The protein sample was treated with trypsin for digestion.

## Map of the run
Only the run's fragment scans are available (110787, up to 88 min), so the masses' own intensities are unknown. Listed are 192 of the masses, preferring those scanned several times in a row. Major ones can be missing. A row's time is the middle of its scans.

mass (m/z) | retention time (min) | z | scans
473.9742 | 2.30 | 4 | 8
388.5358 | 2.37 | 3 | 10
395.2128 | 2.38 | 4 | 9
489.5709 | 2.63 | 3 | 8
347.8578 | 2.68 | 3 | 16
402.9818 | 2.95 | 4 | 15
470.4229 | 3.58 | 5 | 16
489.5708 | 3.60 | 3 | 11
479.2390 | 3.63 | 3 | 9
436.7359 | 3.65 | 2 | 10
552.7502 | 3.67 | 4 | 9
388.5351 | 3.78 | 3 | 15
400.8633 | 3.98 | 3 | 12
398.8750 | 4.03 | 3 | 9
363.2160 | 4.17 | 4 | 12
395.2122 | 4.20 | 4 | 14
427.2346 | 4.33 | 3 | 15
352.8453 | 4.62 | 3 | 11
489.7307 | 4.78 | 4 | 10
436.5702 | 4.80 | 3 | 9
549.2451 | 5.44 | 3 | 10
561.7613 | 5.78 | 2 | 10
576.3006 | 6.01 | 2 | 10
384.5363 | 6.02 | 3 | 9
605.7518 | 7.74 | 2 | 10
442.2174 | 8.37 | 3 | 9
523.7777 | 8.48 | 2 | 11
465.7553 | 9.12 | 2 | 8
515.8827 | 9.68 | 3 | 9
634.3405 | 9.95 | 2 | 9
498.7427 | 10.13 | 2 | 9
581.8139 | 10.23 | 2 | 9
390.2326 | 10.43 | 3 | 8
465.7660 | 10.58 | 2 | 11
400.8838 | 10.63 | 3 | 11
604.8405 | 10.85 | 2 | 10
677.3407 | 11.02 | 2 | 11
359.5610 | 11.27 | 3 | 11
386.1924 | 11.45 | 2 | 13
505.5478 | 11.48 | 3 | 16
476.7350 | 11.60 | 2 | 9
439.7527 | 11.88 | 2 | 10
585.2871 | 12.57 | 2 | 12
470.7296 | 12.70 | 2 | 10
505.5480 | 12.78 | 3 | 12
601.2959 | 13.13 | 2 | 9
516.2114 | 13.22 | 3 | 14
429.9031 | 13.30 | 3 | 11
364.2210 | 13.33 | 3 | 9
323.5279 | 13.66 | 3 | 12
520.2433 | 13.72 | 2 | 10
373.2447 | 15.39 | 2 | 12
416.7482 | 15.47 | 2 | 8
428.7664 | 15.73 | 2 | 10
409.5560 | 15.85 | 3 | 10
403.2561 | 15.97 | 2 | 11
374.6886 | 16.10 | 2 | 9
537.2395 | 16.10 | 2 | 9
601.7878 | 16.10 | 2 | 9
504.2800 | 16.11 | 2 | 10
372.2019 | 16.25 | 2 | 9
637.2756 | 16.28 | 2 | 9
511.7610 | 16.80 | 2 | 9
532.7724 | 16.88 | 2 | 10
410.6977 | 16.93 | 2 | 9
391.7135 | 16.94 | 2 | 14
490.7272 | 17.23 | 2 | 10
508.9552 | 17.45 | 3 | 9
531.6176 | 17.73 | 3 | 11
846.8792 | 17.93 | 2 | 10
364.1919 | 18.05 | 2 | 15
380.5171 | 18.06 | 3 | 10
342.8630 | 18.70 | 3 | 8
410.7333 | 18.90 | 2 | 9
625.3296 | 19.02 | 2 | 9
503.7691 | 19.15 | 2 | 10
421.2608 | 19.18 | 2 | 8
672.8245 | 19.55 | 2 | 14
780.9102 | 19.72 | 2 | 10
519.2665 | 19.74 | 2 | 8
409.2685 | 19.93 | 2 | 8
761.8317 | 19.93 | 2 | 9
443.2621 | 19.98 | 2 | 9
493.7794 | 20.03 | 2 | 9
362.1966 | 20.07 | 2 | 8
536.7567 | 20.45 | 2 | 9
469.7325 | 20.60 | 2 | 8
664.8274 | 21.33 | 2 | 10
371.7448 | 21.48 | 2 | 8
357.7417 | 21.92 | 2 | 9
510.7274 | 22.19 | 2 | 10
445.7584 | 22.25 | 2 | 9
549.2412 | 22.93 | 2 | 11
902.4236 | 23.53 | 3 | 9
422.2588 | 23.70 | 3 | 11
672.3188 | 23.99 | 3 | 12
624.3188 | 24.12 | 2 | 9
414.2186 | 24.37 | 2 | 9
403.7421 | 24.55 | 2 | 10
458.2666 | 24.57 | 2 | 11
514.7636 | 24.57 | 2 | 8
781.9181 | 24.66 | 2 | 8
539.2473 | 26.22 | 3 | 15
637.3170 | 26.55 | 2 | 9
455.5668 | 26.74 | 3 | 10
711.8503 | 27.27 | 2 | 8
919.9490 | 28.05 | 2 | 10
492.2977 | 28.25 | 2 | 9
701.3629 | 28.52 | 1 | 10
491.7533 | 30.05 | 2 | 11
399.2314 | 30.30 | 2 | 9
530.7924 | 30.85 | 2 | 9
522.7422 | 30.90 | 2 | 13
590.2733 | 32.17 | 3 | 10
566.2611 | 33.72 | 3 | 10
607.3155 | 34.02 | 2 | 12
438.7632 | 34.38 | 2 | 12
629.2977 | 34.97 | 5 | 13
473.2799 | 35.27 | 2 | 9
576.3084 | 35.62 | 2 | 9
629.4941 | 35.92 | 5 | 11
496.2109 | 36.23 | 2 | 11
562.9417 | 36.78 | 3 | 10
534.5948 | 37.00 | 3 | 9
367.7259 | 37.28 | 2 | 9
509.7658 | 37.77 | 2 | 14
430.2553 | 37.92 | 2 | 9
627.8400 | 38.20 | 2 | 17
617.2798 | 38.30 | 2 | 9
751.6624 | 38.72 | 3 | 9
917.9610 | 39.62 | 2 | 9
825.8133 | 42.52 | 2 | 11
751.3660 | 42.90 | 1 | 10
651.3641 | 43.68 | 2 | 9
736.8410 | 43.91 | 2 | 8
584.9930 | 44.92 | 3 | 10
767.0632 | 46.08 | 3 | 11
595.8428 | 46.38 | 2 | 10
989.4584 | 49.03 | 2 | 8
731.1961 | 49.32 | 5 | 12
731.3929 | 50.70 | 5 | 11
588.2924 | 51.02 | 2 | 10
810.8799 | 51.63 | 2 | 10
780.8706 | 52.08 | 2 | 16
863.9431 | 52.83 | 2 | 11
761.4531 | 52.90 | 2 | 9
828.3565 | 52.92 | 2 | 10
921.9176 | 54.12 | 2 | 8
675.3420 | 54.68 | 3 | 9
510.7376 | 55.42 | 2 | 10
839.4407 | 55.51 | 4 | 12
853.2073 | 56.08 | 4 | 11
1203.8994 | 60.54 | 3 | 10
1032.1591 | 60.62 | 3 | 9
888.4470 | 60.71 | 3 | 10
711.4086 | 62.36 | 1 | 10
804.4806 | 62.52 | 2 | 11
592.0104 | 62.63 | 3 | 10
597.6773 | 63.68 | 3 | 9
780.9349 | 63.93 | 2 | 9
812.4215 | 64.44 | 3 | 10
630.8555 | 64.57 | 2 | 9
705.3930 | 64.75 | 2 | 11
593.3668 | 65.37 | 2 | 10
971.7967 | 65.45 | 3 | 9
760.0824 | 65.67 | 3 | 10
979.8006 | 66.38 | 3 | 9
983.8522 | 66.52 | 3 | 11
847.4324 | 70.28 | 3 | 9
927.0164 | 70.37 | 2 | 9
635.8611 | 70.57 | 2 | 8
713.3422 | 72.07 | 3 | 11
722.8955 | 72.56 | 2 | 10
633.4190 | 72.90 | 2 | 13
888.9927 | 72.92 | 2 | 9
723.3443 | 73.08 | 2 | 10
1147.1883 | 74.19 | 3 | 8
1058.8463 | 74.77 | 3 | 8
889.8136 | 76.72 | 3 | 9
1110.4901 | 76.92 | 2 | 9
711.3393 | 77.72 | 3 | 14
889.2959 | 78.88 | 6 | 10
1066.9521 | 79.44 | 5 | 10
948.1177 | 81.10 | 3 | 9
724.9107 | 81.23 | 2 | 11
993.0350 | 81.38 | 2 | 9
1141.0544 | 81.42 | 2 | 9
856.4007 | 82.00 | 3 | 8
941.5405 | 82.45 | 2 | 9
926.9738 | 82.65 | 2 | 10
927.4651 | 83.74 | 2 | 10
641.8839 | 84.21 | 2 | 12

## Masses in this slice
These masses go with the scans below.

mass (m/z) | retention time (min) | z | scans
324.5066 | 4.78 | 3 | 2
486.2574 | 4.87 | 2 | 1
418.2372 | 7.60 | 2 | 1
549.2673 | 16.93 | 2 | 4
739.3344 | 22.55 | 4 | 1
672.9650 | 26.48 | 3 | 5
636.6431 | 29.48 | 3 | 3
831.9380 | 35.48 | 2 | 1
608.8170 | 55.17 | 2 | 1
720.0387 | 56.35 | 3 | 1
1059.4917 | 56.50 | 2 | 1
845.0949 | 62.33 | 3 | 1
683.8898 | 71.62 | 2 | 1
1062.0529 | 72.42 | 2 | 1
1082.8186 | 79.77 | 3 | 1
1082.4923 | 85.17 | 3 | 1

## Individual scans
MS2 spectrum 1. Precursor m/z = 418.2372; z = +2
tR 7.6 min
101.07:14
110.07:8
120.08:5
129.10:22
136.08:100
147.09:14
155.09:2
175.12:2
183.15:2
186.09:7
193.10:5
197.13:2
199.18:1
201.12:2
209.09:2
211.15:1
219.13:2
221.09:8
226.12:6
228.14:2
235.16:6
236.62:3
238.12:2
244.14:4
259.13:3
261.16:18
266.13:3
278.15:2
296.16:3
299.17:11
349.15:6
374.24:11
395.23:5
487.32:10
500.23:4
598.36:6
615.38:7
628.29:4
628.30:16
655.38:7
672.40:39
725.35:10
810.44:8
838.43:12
Top hit: YGQLLNK
Certainty: 98%
Fragment ions:
* 101.07 = immonium Q
* 136.08 = immonium Y
* 186.09 = int. GQ
* 193.10 = a2
* 221.09 = b2
* 228.14 = int. LN
* 261.16 = y2
* 299.17 = int. GQL
* 349.15 = b3
* 374.24 = y3
* 487.32 = y4
* 598.36 = y5-NH3
* 615.38 = y5
* 655.38 = y6-NH3
* 672.40 = y6

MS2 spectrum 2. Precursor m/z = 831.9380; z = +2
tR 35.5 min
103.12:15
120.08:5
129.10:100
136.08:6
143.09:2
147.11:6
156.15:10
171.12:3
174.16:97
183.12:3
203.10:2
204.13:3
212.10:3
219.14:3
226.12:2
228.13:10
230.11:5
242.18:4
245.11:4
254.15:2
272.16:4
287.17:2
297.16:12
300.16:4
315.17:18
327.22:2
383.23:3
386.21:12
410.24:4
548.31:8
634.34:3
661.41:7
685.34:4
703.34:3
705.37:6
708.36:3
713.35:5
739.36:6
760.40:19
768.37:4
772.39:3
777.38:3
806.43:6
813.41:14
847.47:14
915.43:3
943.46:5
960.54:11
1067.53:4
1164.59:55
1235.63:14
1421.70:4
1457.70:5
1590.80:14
Top hit: INSLAPNFTAETTVGK
Certainty: 99%
Fragment ions:
* 120.08 = immonium F
* 129.10 = y1-H2O
* 147.11 = y1
* 204.13 = y2
* 228.13 = b2
* 287.17 = a3
* 297.16 = b3-H2O
* 315.17 = b3
* 410.24 = b4-H2O
* 634.34 = y6
* 705.37 = y7
* 806.43 = y8
* 1067.53 = y10
* 1164.59 = y11
* 1235.63 = y12

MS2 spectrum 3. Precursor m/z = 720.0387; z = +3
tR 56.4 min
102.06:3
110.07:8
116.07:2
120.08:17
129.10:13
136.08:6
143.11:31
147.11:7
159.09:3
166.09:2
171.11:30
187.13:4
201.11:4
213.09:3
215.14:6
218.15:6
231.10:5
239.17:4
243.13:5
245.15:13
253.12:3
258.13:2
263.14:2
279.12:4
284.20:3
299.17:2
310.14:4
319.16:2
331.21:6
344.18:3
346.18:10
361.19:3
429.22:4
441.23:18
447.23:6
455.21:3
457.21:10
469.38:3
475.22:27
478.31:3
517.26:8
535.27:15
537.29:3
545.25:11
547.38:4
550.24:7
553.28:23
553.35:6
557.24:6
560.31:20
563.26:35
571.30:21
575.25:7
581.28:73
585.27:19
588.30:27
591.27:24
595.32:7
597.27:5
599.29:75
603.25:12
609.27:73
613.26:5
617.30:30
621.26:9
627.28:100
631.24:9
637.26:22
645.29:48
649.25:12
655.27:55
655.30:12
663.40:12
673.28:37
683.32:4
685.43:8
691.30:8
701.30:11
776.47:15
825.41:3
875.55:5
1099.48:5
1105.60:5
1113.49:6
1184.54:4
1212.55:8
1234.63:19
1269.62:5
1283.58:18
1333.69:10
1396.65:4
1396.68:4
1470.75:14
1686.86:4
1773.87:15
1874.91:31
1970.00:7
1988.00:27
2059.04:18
Top hit: VALTSSEHVEDDVLANFLAK
Certainty: 99%
Fragment ions:
* 102.06 = immonium E
* 110.07 = immonium H
* 120.08 = immonium F
* 147.11 = y1
* 171.11 = b2
* 218.15 = y2
* 284.20 = b3
* 478.31 = y4
* 776.47 = y7
* 825.41 = b8
* 875.55 = y8
* 1105.60 = y10
* 1234.63 = y11
* 1283.58 = b12
* 1333.69 = y12
* 1470.75 = y13
* 1686.86 = y15
* 1773.87 = y16
* 1874.91 = y17
* 1970.00 = y18-H2O
* 1988.00 = y18
* 2059.04 = y19

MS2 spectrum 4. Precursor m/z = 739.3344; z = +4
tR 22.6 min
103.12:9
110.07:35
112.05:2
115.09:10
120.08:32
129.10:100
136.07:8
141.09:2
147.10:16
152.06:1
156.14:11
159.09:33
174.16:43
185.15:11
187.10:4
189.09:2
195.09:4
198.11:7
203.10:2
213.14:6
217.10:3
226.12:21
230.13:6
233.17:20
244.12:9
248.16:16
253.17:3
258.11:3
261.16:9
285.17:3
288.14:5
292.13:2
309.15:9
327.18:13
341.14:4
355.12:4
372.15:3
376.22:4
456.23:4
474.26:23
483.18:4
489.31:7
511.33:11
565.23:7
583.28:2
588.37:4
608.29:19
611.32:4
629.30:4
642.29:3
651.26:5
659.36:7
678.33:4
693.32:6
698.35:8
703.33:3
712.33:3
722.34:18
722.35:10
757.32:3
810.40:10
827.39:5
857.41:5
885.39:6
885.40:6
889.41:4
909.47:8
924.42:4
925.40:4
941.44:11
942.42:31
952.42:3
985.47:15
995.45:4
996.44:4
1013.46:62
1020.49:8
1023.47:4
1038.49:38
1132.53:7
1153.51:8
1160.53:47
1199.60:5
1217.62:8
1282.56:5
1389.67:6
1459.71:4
Top hit: HGYIHNYGAFPQTWEDPNESHPETK
Certainty: 99%
Fragment ions:
* 110.07 = immonium H
* 120.08 = immonium F
* 159.09 = immonium W
* 195.09 = b2
* 226.12 = int. PQ
* 248.16 = y2
* 288.14 = int. TW
* 292.13 = int. YGA
* 341.14 = int. PNE
* 474.26 = y4
* 608.29 = b5
* 629.30 = b11++
* 693.32 = b12++
* 698.35 = y6
* 722.34 = b6
* 827.39 = y7
* 857.41 = a7
* 885.40 = b7
* 924.42 = b8-H2O
* 925.40 = b8-NH3
* 941.44 = y8
* 942.42 = b8
* 985.47 = a9
* 995.45 = b9-H2O
* 996.44 = b9-NH3
* 1013.46 = b9
* 1038.49 = y9
* 1132.53 = a10
* 1153.51 = y10
* 1160.53 = b10
* 1282.56 = y11

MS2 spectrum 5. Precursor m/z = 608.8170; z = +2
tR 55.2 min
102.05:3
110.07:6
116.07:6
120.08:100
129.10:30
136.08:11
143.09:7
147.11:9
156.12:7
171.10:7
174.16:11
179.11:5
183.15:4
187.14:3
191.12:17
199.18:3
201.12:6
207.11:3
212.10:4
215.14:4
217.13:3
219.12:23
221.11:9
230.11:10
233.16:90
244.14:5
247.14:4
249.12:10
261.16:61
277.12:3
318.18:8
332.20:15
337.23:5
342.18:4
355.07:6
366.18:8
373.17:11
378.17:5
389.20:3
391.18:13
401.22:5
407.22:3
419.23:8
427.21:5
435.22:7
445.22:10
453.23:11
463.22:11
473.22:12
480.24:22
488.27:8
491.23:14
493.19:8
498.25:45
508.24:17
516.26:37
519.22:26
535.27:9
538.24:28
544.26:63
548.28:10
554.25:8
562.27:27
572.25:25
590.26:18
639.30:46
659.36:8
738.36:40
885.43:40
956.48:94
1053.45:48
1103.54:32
Top hit: IFAFVTFEDK
Certainty: 99%
Fragment ions:
* 120.08 = immonium F
* 129.10 = y1-H2O
* 147.11 = y1
* 201.12 = int. VT
* 233.16 = a2
* 247.14 = int. FV
* 249.12 = int. TF
* 261.16 = b2
* 277.12 = int. FE
* 318.18 = int. AFV
* 332.20 = b3
* 366.18 = int. FAF
* 373.17 = y3-H2O
* 378.17 = int. TFE
* 391.18 = y3
* 419.23 = int. AFVT
* 493.19 = int. TFED
* 538.24 = y4
* 639.30 = y5
* 738.36 = y6
* 885.43 = y7
* 956.48 = y8
* 1103.54 = y9

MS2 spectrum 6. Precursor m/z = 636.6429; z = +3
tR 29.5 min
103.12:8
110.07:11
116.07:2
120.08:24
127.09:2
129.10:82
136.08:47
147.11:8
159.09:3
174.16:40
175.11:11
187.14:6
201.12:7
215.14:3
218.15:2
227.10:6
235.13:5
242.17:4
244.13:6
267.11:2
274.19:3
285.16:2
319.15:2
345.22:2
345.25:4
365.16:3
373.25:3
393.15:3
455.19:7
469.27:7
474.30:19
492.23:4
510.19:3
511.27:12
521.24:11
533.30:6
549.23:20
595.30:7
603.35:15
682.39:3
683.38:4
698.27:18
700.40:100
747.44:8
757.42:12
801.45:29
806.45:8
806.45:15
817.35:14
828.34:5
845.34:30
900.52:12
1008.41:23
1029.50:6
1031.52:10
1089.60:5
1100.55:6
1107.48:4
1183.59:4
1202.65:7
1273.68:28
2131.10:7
Top hit: STHEQDFYVTPETVVR
Certainty: 99%
Fragment ions:
* 110.07 = immonium H
* 120.08 = immonium F
* 136.08 = immonium Y
* 201.12 = int. VT
* 227.10 = int. PE
* 267.11 = int. HE
* 274.19 = y2
* 373.25 = y3
* 455.19 = b4
* 510.19 = int. HEQD
* 603.35 = y5
* 682.39 = y6-H2O
* 683.38 = y6-NH3
* 698.27 = b6
* 700.40 = y6
* 801.45 = y7
* 817.35 = a7
* 845.34 = b7
* 900.52 = y8
* 1008.41 = b8
* 1107.48 = b9

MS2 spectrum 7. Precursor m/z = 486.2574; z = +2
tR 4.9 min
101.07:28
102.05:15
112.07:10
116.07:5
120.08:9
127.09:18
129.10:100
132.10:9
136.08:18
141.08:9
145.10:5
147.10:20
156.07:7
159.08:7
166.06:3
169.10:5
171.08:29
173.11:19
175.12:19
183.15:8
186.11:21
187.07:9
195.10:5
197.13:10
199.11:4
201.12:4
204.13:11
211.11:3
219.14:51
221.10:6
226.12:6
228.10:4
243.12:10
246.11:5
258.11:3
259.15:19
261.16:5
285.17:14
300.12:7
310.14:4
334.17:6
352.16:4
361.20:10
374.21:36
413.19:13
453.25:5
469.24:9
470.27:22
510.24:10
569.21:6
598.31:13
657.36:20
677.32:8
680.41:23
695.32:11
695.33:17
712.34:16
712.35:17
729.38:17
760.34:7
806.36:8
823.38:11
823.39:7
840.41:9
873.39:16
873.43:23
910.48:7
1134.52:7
Top hit: KFHNANQL
Certainty: 80%
Fragment ions:
* 101.07 = immonium Q
* 120.08 = immonium F
* 132.10 = y1
* 259.15 = b2-NH3
* 374.21 = y3
* 510.24 = b4-NH3
* 598.31 = b5
* 695.32 = b6-NH3
* 712.35 = b6
* 823.38 = b7-NH3
* 840.41 = b7

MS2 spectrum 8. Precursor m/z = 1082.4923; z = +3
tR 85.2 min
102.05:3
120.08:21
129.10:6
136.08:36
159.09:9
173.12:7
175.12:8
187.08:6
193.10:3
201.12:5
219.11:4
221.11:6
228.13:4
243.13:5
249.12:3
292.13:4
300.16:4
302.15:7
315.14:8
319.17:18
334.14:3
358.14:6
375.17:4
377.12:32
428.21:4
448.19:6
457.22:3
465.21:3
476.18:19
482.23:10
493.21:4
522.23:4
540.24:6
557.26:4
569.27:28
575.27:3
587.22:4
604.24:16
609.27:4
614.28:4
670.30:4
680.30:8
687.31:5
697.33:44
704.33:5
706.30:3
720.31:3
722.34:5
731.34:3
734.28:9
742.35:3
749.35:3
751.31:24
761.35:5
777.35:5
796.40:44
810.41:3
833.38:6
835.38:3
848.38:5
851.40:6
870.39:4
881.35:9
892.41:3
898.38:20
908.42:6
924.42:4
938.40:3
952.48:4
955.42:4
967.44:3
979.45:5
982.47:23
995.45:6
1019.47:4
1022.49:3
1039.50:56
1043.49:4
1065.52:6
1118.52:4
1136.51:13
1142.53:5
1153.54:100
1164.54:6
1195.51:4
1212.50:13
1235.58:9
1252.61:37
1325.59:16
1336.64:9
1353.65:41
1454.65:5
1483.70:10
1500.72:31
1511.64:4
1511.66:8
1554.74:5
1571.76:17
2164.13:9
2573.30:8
Top hit: NDM(+15.99)VQFFGEQLEGYAFTVNGWVQSYGSR
Certainty: 99%
Fragment ions:
* 120.08 = immonium F
* 136.08 = immonium Y
* 159.09 = immonium W
* 175.12 = y1
* 219.11 = int. AF
* 228.13 = int. VQ
* 243.13 = int. LE
* 249.12 = int. FT
* 292.13 = int. GYA
* 300.16 = int. LEG
* 319.17 = y3
* 334.14 = int. FGE
* 375.17 = int. M(+15.99)VQ
* 377.12 = b3
* 428.21 = int. GEQL
* 448.19 = a4
* 457.22 = int. VNGW
* 465.21 = y4-NH3
* 476.18 = b4
* 482.23 = y4
* 540.24 = b5-CH4SO
* 569.27 = y5
* 587.22 = b5-NH3
* 604.24 = b5
* 680.30 = y6-NH3
* 687.31 = b6-CH4SO
* 697.33 = y6
* 734.28 = b6-NH3
* 742.35 = y13-NH3++
* 751.31 = b6
* 796.40 = y7
* 881.35 = b7-NH3
* 898.38 = b7
* 982.47 = y8
* 1039.50 = y9
* 1136.51 = y10-NH3
* 1153.54 = y10
* 1212.50 = b10
* 1235.58 = y11-NH3
* 1252.61 = y11
* 1325.59 = b11
* 1353.65 = y12
* 1483.70 = y13-NH3
* 1500.72 = y13
* 1511.64 = b13
* 1554.74 = y14-NH3
* 1571.76 = y14

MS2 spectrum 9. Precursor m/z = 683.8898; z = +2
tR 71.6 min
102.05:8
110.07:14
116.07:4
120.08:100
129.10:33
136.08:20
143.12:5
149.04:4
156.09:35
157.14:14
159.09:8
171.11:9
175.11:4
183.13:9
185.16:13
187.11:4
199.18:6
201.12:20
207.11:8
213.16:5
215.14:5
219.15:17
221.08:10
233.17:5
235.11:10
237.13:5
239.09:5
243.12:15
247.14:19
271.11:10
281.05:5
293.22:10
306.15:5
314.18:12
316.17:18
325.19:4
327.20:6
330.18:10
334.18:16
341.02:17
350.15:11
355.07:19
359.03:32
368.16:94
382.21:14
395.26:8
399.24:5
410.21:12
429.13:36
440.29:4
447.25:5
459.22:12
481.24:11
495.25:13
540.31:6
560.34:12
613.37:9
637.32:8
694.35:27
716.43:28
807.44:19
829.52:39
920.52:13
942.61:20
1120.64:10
Top hit: VFSILLGGVIPDH
Certainty: 99%
Fragment ions:
* 110.07 = immonium H
* 120.08 = immonium F
* 143.12 = int. LG-CO
* 171.11 = int. LG
* 201.12 = int. SI
* 207.11 = int. FS-CO
* 213.16 = int. VI
* 219.15 = a2
* 235.11 = int. FS
* 247.14 = b2
* 316.17 = b3-H2O
* 327.20 = int. LGGV
* 334.18 = b3
* 350.15 = y3-H2O
* 368.16 = y3
* 481.24 = y4
* 560.34 = b5
* 694.35 = y7
* 807.44 = y8
* 920.52 = y9
* 1120.64 = y11

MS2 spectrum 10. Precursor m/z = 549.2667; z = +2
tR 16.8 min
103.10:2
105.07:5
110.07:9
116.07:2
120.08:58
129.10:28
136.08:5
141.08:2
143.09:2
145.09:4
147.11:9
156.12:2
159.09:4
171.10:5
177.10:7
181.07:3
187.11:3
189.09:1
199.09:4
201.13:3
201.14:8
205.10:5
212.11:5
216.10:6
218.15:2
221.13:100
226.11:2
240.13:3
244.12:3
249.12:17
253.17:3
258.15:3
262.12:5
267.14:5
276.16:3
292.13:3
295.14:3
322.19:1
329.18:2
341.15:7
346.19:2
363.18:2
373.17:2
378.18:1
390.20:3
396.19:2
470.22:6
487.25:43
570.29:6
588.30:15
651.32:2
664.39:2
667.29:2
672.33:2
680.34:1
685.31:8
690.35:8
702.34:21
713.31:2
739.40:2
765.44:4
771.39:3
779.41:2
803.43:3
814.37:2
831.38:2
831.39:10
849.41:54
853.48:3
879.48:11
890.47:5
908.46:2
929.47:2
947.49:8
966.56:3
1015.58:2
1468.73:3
Top hit: TFFNTPNEK
Certainty: 99%
Fragment ions:
* 120.08 = immonium F
* 147.11 = y1
* 216.10 = int. NT
* 221.13 = a2
* 249.12 = b2
* 258.15 = y2-H2O
* 262.12 = int. FN
* 276.16 = y2
* 295.14 = int. FF
* 341.15 = int. PNE
* 373.17 = y3-NH3
* 378.18 = b3-H2O
* 390.20 = y3
* 396.19 = b3
* 470.22 = y4-NH3
* 487.25 = y4
* 570.29 = y5-H2O
* 588.30 = y5
* 685.31 = y6-NH3
* 702.34 = y6
* 831.39 = y7-H2O
* 849.41 = y7

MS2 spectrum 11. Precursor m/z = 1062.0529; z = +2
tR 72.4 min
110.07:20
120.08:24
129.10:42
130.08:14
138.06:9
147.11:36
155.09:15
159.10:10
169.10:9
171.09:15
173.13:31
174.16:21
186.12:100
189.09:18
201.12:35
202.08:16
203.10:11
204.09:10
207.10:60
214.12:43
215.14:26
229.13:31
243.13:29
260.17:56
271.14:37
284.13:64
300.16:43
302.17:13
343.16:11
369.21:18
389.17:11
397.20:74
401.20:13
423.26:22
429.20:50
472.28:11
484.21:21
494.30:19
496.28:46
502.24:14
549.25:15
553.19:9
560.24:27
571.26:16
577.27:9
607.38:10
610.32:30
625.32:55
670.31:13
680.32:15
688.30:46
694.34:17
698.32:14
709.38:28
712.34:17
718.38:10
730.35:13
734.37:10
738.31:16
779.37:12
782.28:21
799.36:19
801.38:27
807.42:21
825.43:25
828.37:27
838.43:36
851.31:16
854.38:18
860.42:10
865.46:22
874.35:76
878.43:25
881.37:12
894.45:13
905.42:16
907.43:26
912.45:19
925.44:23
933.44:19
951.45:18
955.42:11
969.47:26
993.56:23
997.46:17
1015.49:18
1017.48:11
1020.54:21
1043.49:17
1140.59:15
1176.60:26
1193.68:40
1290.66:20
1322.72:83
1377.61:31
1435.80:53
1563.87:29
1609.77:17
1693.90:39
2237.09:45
Top hit: ADLEMQIESLKEELAYLK
Certainty: 99%
Fragment ions:
* 129.10 = y1-H2O
* 147.11 = y1
* 300.16 = b3
* 401.20 = a4
* 423.26 = y3
* 429.20 = b4
* 494.30 = y4
* 502.24 = int. LEMQ
* 560.24 = b5
* 607.38 = y5
* 688.30 = b6
* 694.34 = b12++
* 801.38 = b7
* 865.46 = y7
* 993.56 = y8
* 1193.68 = y10
* 1322.72 = y11
* 1435.80 = y12
* 1563.87 = y13

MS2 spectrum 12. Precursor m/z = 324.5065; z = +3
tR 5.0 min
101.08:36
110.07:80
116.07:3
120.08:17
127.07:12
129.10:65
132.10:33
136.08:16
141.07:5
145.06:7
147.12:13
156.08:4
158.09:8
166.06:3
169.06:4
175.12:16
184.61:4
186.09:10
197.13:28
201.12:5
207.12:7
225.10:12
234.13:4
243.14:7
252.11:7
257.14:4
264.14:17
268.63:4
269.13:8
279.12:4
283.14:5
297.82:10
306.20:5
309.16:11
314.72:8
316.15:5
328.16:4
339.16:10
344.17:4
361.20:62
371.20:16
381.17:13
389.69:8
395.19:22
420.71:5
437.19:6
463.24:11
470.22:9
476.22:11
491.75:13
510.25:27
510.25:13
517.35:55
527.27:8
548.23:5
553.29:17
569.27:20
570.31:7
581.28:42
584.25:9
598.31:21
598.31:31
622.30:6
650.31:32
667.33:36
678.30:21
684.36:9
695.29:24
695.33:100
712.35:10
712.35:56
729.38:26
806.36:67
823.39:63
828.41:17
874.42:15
Top hit: KFHNANQL
Certainty: 90%
Fragment ions:
* 110.07 = immonium H
* 120.08 = immonium F
* 207.12 = b3++
* 243.14 = y2-NH3
* 264.14 = b4++
* 420.71 = b7++
* 437.19 = int. HNAN
* 470.22 = int. FHNA
* 510.25 = b4-NH3
* 527.27 = b4
* 570.31 = a5
* 581.28 = b5-NH3
* 598.31 = b5
* 684.36 = a6
* 695.33 = b6-NH3
* 712.35 = b6
* 823.39 = b7-NH3

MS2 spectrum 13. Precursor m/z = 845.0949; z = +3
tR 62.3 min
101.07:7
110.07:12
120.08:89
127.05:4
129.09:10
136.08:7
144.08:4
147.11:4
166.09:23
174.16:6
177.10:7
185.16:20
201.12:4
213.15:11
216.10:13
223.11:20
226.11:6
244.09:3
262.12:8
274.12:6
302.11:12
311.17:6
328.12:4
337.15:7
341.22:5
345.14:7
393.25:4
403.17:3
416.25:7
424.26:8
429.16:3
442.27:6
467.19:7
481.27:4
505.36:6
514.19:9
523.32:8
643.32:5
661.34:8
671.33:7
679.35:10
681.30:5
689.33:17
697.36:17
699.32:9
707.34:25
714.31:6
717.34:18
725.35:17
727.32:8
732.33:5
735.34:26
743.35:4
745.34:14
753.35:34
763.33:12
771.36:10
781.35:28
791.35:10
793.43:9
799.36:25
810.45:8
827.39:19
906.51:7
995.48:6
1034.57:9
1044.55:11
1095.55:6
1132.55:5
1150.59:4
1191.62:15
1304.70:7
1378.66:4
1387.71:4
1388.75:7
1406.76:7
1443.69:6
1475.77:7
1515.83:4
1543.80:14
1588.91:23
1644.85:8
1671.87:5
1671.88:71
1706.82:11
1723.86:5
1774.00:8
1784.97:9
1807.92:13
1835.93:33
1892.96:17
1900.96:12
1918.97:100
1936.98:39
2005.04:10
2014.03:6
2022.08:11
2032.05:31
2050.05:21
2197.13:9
Top hit: LVQTVHDLQGTITHEYTLFNGF
Certainty: 99%
Fragment ions:
* 110.07 = immonium H
* 120.08 = immonium F
* 136.08 = immonium Y
* 166.09 = y1
* 223.11 = y2
* 337.15 = y3
* 341.22 = b3
* 424.26 = b4-H2O
* 442.27 = b4
* 467.19 = y4-NH3
* 523.32 = b5-H2O
* 671.33 = y11++
* 793.43 = b7
* 906.51 = b8
* 1034.57 = b9
* 1388.75 = b13-H2O
* 1406.76 = b13
* 1515.83 = a14
* 1543.80 = b14
* 1723.86 = y15-NH3
* 1835.93 = b16
* 1918.97 = b17-H2O
* 1936.98 = b17
* 2022.08 = a18
* 2032.05 = b18-H2O
* 2050.05 = b18
* 2197.13 = b19

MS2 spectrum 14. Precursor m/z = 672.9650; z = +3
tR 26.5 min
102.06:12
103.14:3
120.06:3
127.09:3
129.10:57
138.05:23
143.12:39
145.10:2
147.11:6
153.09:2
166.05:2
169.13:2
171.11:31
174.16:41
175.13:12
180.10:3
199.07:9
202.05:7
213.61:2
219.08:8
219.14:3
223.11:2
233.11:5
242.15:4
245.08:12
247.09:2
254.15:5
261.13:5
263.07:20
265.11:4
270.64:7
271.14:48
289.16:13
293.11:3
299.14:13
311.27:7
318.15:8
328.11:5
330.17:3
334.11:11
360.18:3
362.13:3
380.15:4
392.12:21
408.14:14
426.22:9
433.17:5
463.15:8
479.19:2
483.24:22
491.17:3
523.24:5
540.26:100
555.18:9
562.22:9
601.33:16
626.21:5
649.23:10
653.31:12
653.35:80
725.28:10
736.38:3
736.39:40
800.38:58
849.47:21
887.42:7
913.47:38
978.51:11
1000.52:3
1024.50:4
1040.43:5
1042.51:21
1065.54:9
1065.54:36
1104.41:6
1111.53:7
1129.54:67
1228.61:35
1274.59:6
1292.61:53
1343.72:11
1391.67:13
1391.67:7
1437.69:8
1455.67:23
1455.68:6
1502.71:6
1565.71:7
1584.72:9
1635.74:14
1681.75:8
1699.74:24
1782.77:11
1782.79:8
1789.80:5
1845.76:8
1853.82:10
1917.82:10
Top hit: VAM(+15.99)DEYYSELM(+15.99)LGGHNR
Certainty: 99%
Fragment ions:
* 102.06 = immonium E
* 143.12 = a2
* 171.11 = b2
* 213.61 = y3++
* 219.08 = int. AM(+15.99)
* 245.08 = int. DE
* 254.15 = b3-CH4SO
* 261.13 = int. LM(+15.99)
* 263.07 = int. M(+15.99)D
* 270.64 = y5++
* 289.16 = y2
* 293.11 = int. EY
* 318.15 = b3
* 330.17 = int. SEL
* 334.11 = int. AM(+15.99)D
* 362.13 = int. YSE-H2O
* 380.15 = int. YSE
* 408.14 = int. DEY
* 426.22 = y3
* 433.17 = b4
* 463.15 = int. AM(+15.99)DE
* 483.24 = y4
* 523.24 = y5-NH3
* 540.26 = y5
* 562.22 = b5
* 653.35 = y6
* 725.28 = b6
* 736.39 = y7-CH4SO
* 800.38 = y7
* 849.47 = y8-CH4SO
* 913.47 = y8
* 978.51 = y9-CH4SO
* 1024.50 = y9-H2O
* 1040.43 = b9-CH4SO
* 1042.51 = y9
* 1065.54 = y10-CH4SO
* 1104.41 = b9
* 1111.53 = y10-H2O
* 1129.54 = y10
* 1228.61 = y11-CH4SO
* 1274.59 = y11-H2O
* 1292.61 = y11
* 1391.67 = y12-CH4SO
* 1455.67 = y12
* 1584.72 = y13
* 1635.74 = y14-CH4SO
* 1681.75 = y14-H2O
* 1699.74 = y14
* 1782.77 = y15-CH4SO
* 1853.82 = y16-CH4SO
* 1917.82 = y16

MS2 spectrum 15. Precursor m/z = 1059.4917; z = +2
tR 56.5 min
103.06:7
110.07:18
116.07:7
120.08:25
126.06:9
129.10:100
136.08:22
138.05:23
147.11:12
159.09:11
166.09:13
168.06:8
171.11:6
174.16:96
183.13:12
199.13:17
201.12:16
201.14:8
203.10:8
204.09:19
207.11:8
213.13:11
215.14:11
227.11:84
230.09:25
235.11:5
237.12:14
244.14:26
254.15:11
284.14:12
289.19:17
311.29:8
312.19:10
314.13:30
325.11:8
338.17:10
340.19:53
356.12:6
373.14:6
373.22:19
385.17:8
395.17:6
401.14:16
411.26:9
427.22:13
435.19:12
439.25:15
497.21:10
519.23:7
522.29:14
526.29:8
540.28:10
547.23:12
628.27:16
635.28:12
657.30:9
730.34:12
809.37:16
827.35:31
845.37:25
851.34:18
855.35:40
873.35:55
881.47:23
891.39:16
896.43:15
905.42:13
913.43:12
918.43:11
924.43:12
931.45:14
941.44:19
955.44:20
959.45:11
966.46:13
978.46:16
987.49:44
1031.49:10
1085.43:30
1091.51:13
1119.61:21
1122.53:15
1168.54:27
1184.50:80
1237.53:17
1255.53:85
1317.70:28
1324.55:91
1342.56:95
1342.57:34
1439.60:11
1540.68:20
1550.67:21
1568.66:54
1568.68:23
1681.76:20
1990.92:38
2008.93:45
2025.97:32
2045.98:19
Top hit: NDGNPDTHSFVASPEIVTAF
Certainty: 99%
Fragment ions:
* 110.07 = immonium H
* 120.08 = immonium F
* 166.09 = y1
* 237.12 = y2
* 314.13 = int. PDT
* 338.17 = y3
* 340.19 = int. PEI
* 385.17 = int. ASPE
* 401.14 = b4
* 427.22 = int. SPEI
* 439.25 = int. PEIV
* 628.27 = b12++
* 851.34 = b8
* 941.44 = b18++
* 1085.43 = b10
* 1184.50 = b11
* 1237.53 = b12-H2O
* 1255.53 = b12
* 1324.55 = b13-H2O
* 1342.57 = b13
* 1439.60 = b14
* 1550.67 = b15-H2O
* 1568.66 = b15
* 1681.76 = b16

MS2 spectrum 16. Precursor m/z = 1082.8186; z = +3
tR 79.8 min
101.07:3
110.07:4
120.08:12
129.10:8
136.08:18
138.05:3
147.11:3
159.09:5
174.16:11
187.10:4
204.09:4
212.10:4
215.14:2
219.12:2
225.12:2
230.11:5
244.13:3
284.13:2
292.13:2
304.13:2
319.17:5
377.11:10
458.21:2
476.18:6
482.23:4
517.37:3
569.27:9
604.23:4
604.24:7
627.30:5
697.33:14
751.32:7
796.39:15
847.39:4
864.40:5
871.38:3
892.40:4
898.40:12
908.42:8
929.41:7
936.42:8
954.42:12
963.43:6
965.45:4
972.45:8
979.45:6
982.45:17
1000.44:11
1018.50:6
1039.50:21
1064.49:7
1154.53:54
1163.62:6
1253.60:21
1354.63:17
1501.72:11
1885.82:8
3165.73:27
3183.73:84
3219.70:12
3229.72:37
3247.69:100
Against scan 8, the neutral mass is about 0.98 Da heavier. Recurring here: that scan's b5, b6, y3, y4, y5, y6, y7 and y9. Shifted by that mass: that scan's y10 to 1154.53, y11 to 1253.60, y12 to 1354.63, y13 to 1501.72.
Top hit: NDM(+15.99)VQFFGEQLEGYAFTVN(+0.98)GWVQSYGSR
Certainty: 99%
Fragment ions:
* 101.07 = immonium Q
* 120.08 = immonium F
* 136.08 = immonium Y
* 159.09 = immonium W
* 292.13 = int. GYA
* 319.17 = y3
* 377.11 = b3
* 476.18 = b4
* 482.23 = y4
* 569.27 = y5
* 604.24 = b5
* 627.30 = y11++
* 697.33 = y6
* 751.32 = b6
* 796.39 = y7
* 965.45 = y8-NH3
* 1039.50 = y9
* 1154.53 = y10
* 1253.60 = y11
* 1354.63 = y12
* 1501.72 = y13

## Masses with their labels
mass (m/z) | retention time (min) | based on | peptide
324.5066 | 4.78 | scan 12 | KFHNANQL
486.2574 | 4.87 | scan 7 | KFHNANQL (uncertain)
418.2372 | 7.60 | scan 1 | YGQLLNK
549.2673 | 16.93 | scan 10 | TFFNTPNEK
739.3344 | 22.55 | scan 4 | HGYIHNYGAFPQTWEDPNESHPETK
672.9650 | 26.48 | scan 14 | VAM(+15.99)DEYYSELM(+15.99)LGGHNR
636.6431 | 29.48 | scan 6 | STHEQDFYVTPETVVR
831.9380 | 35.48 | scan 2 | INSLAPNFTAETTVGK
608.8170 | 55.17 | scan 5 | IFAFVTFEDK
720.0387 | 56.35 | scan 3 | VALTSSEHVEDDVLANFLAK
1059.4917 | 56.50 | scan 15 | NDGNPDTHSFVASPEIVTAF
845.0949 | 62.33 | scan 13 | LVQTVHDLQGTITHEYTLFNGF
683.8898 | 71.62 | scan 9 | VFSILLGGVIPDH
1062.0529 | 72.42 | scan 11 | ADLEMQIESLKEELAYLK
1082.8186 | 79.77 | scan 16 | NDM(+15.99)VQFFGEQLEGYAFTVN(+0.98)GWVQSYGSR
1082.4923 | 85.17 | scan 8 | NDM(+15.99)VQFFGEQLEGYAFTVNGWVQSYGSR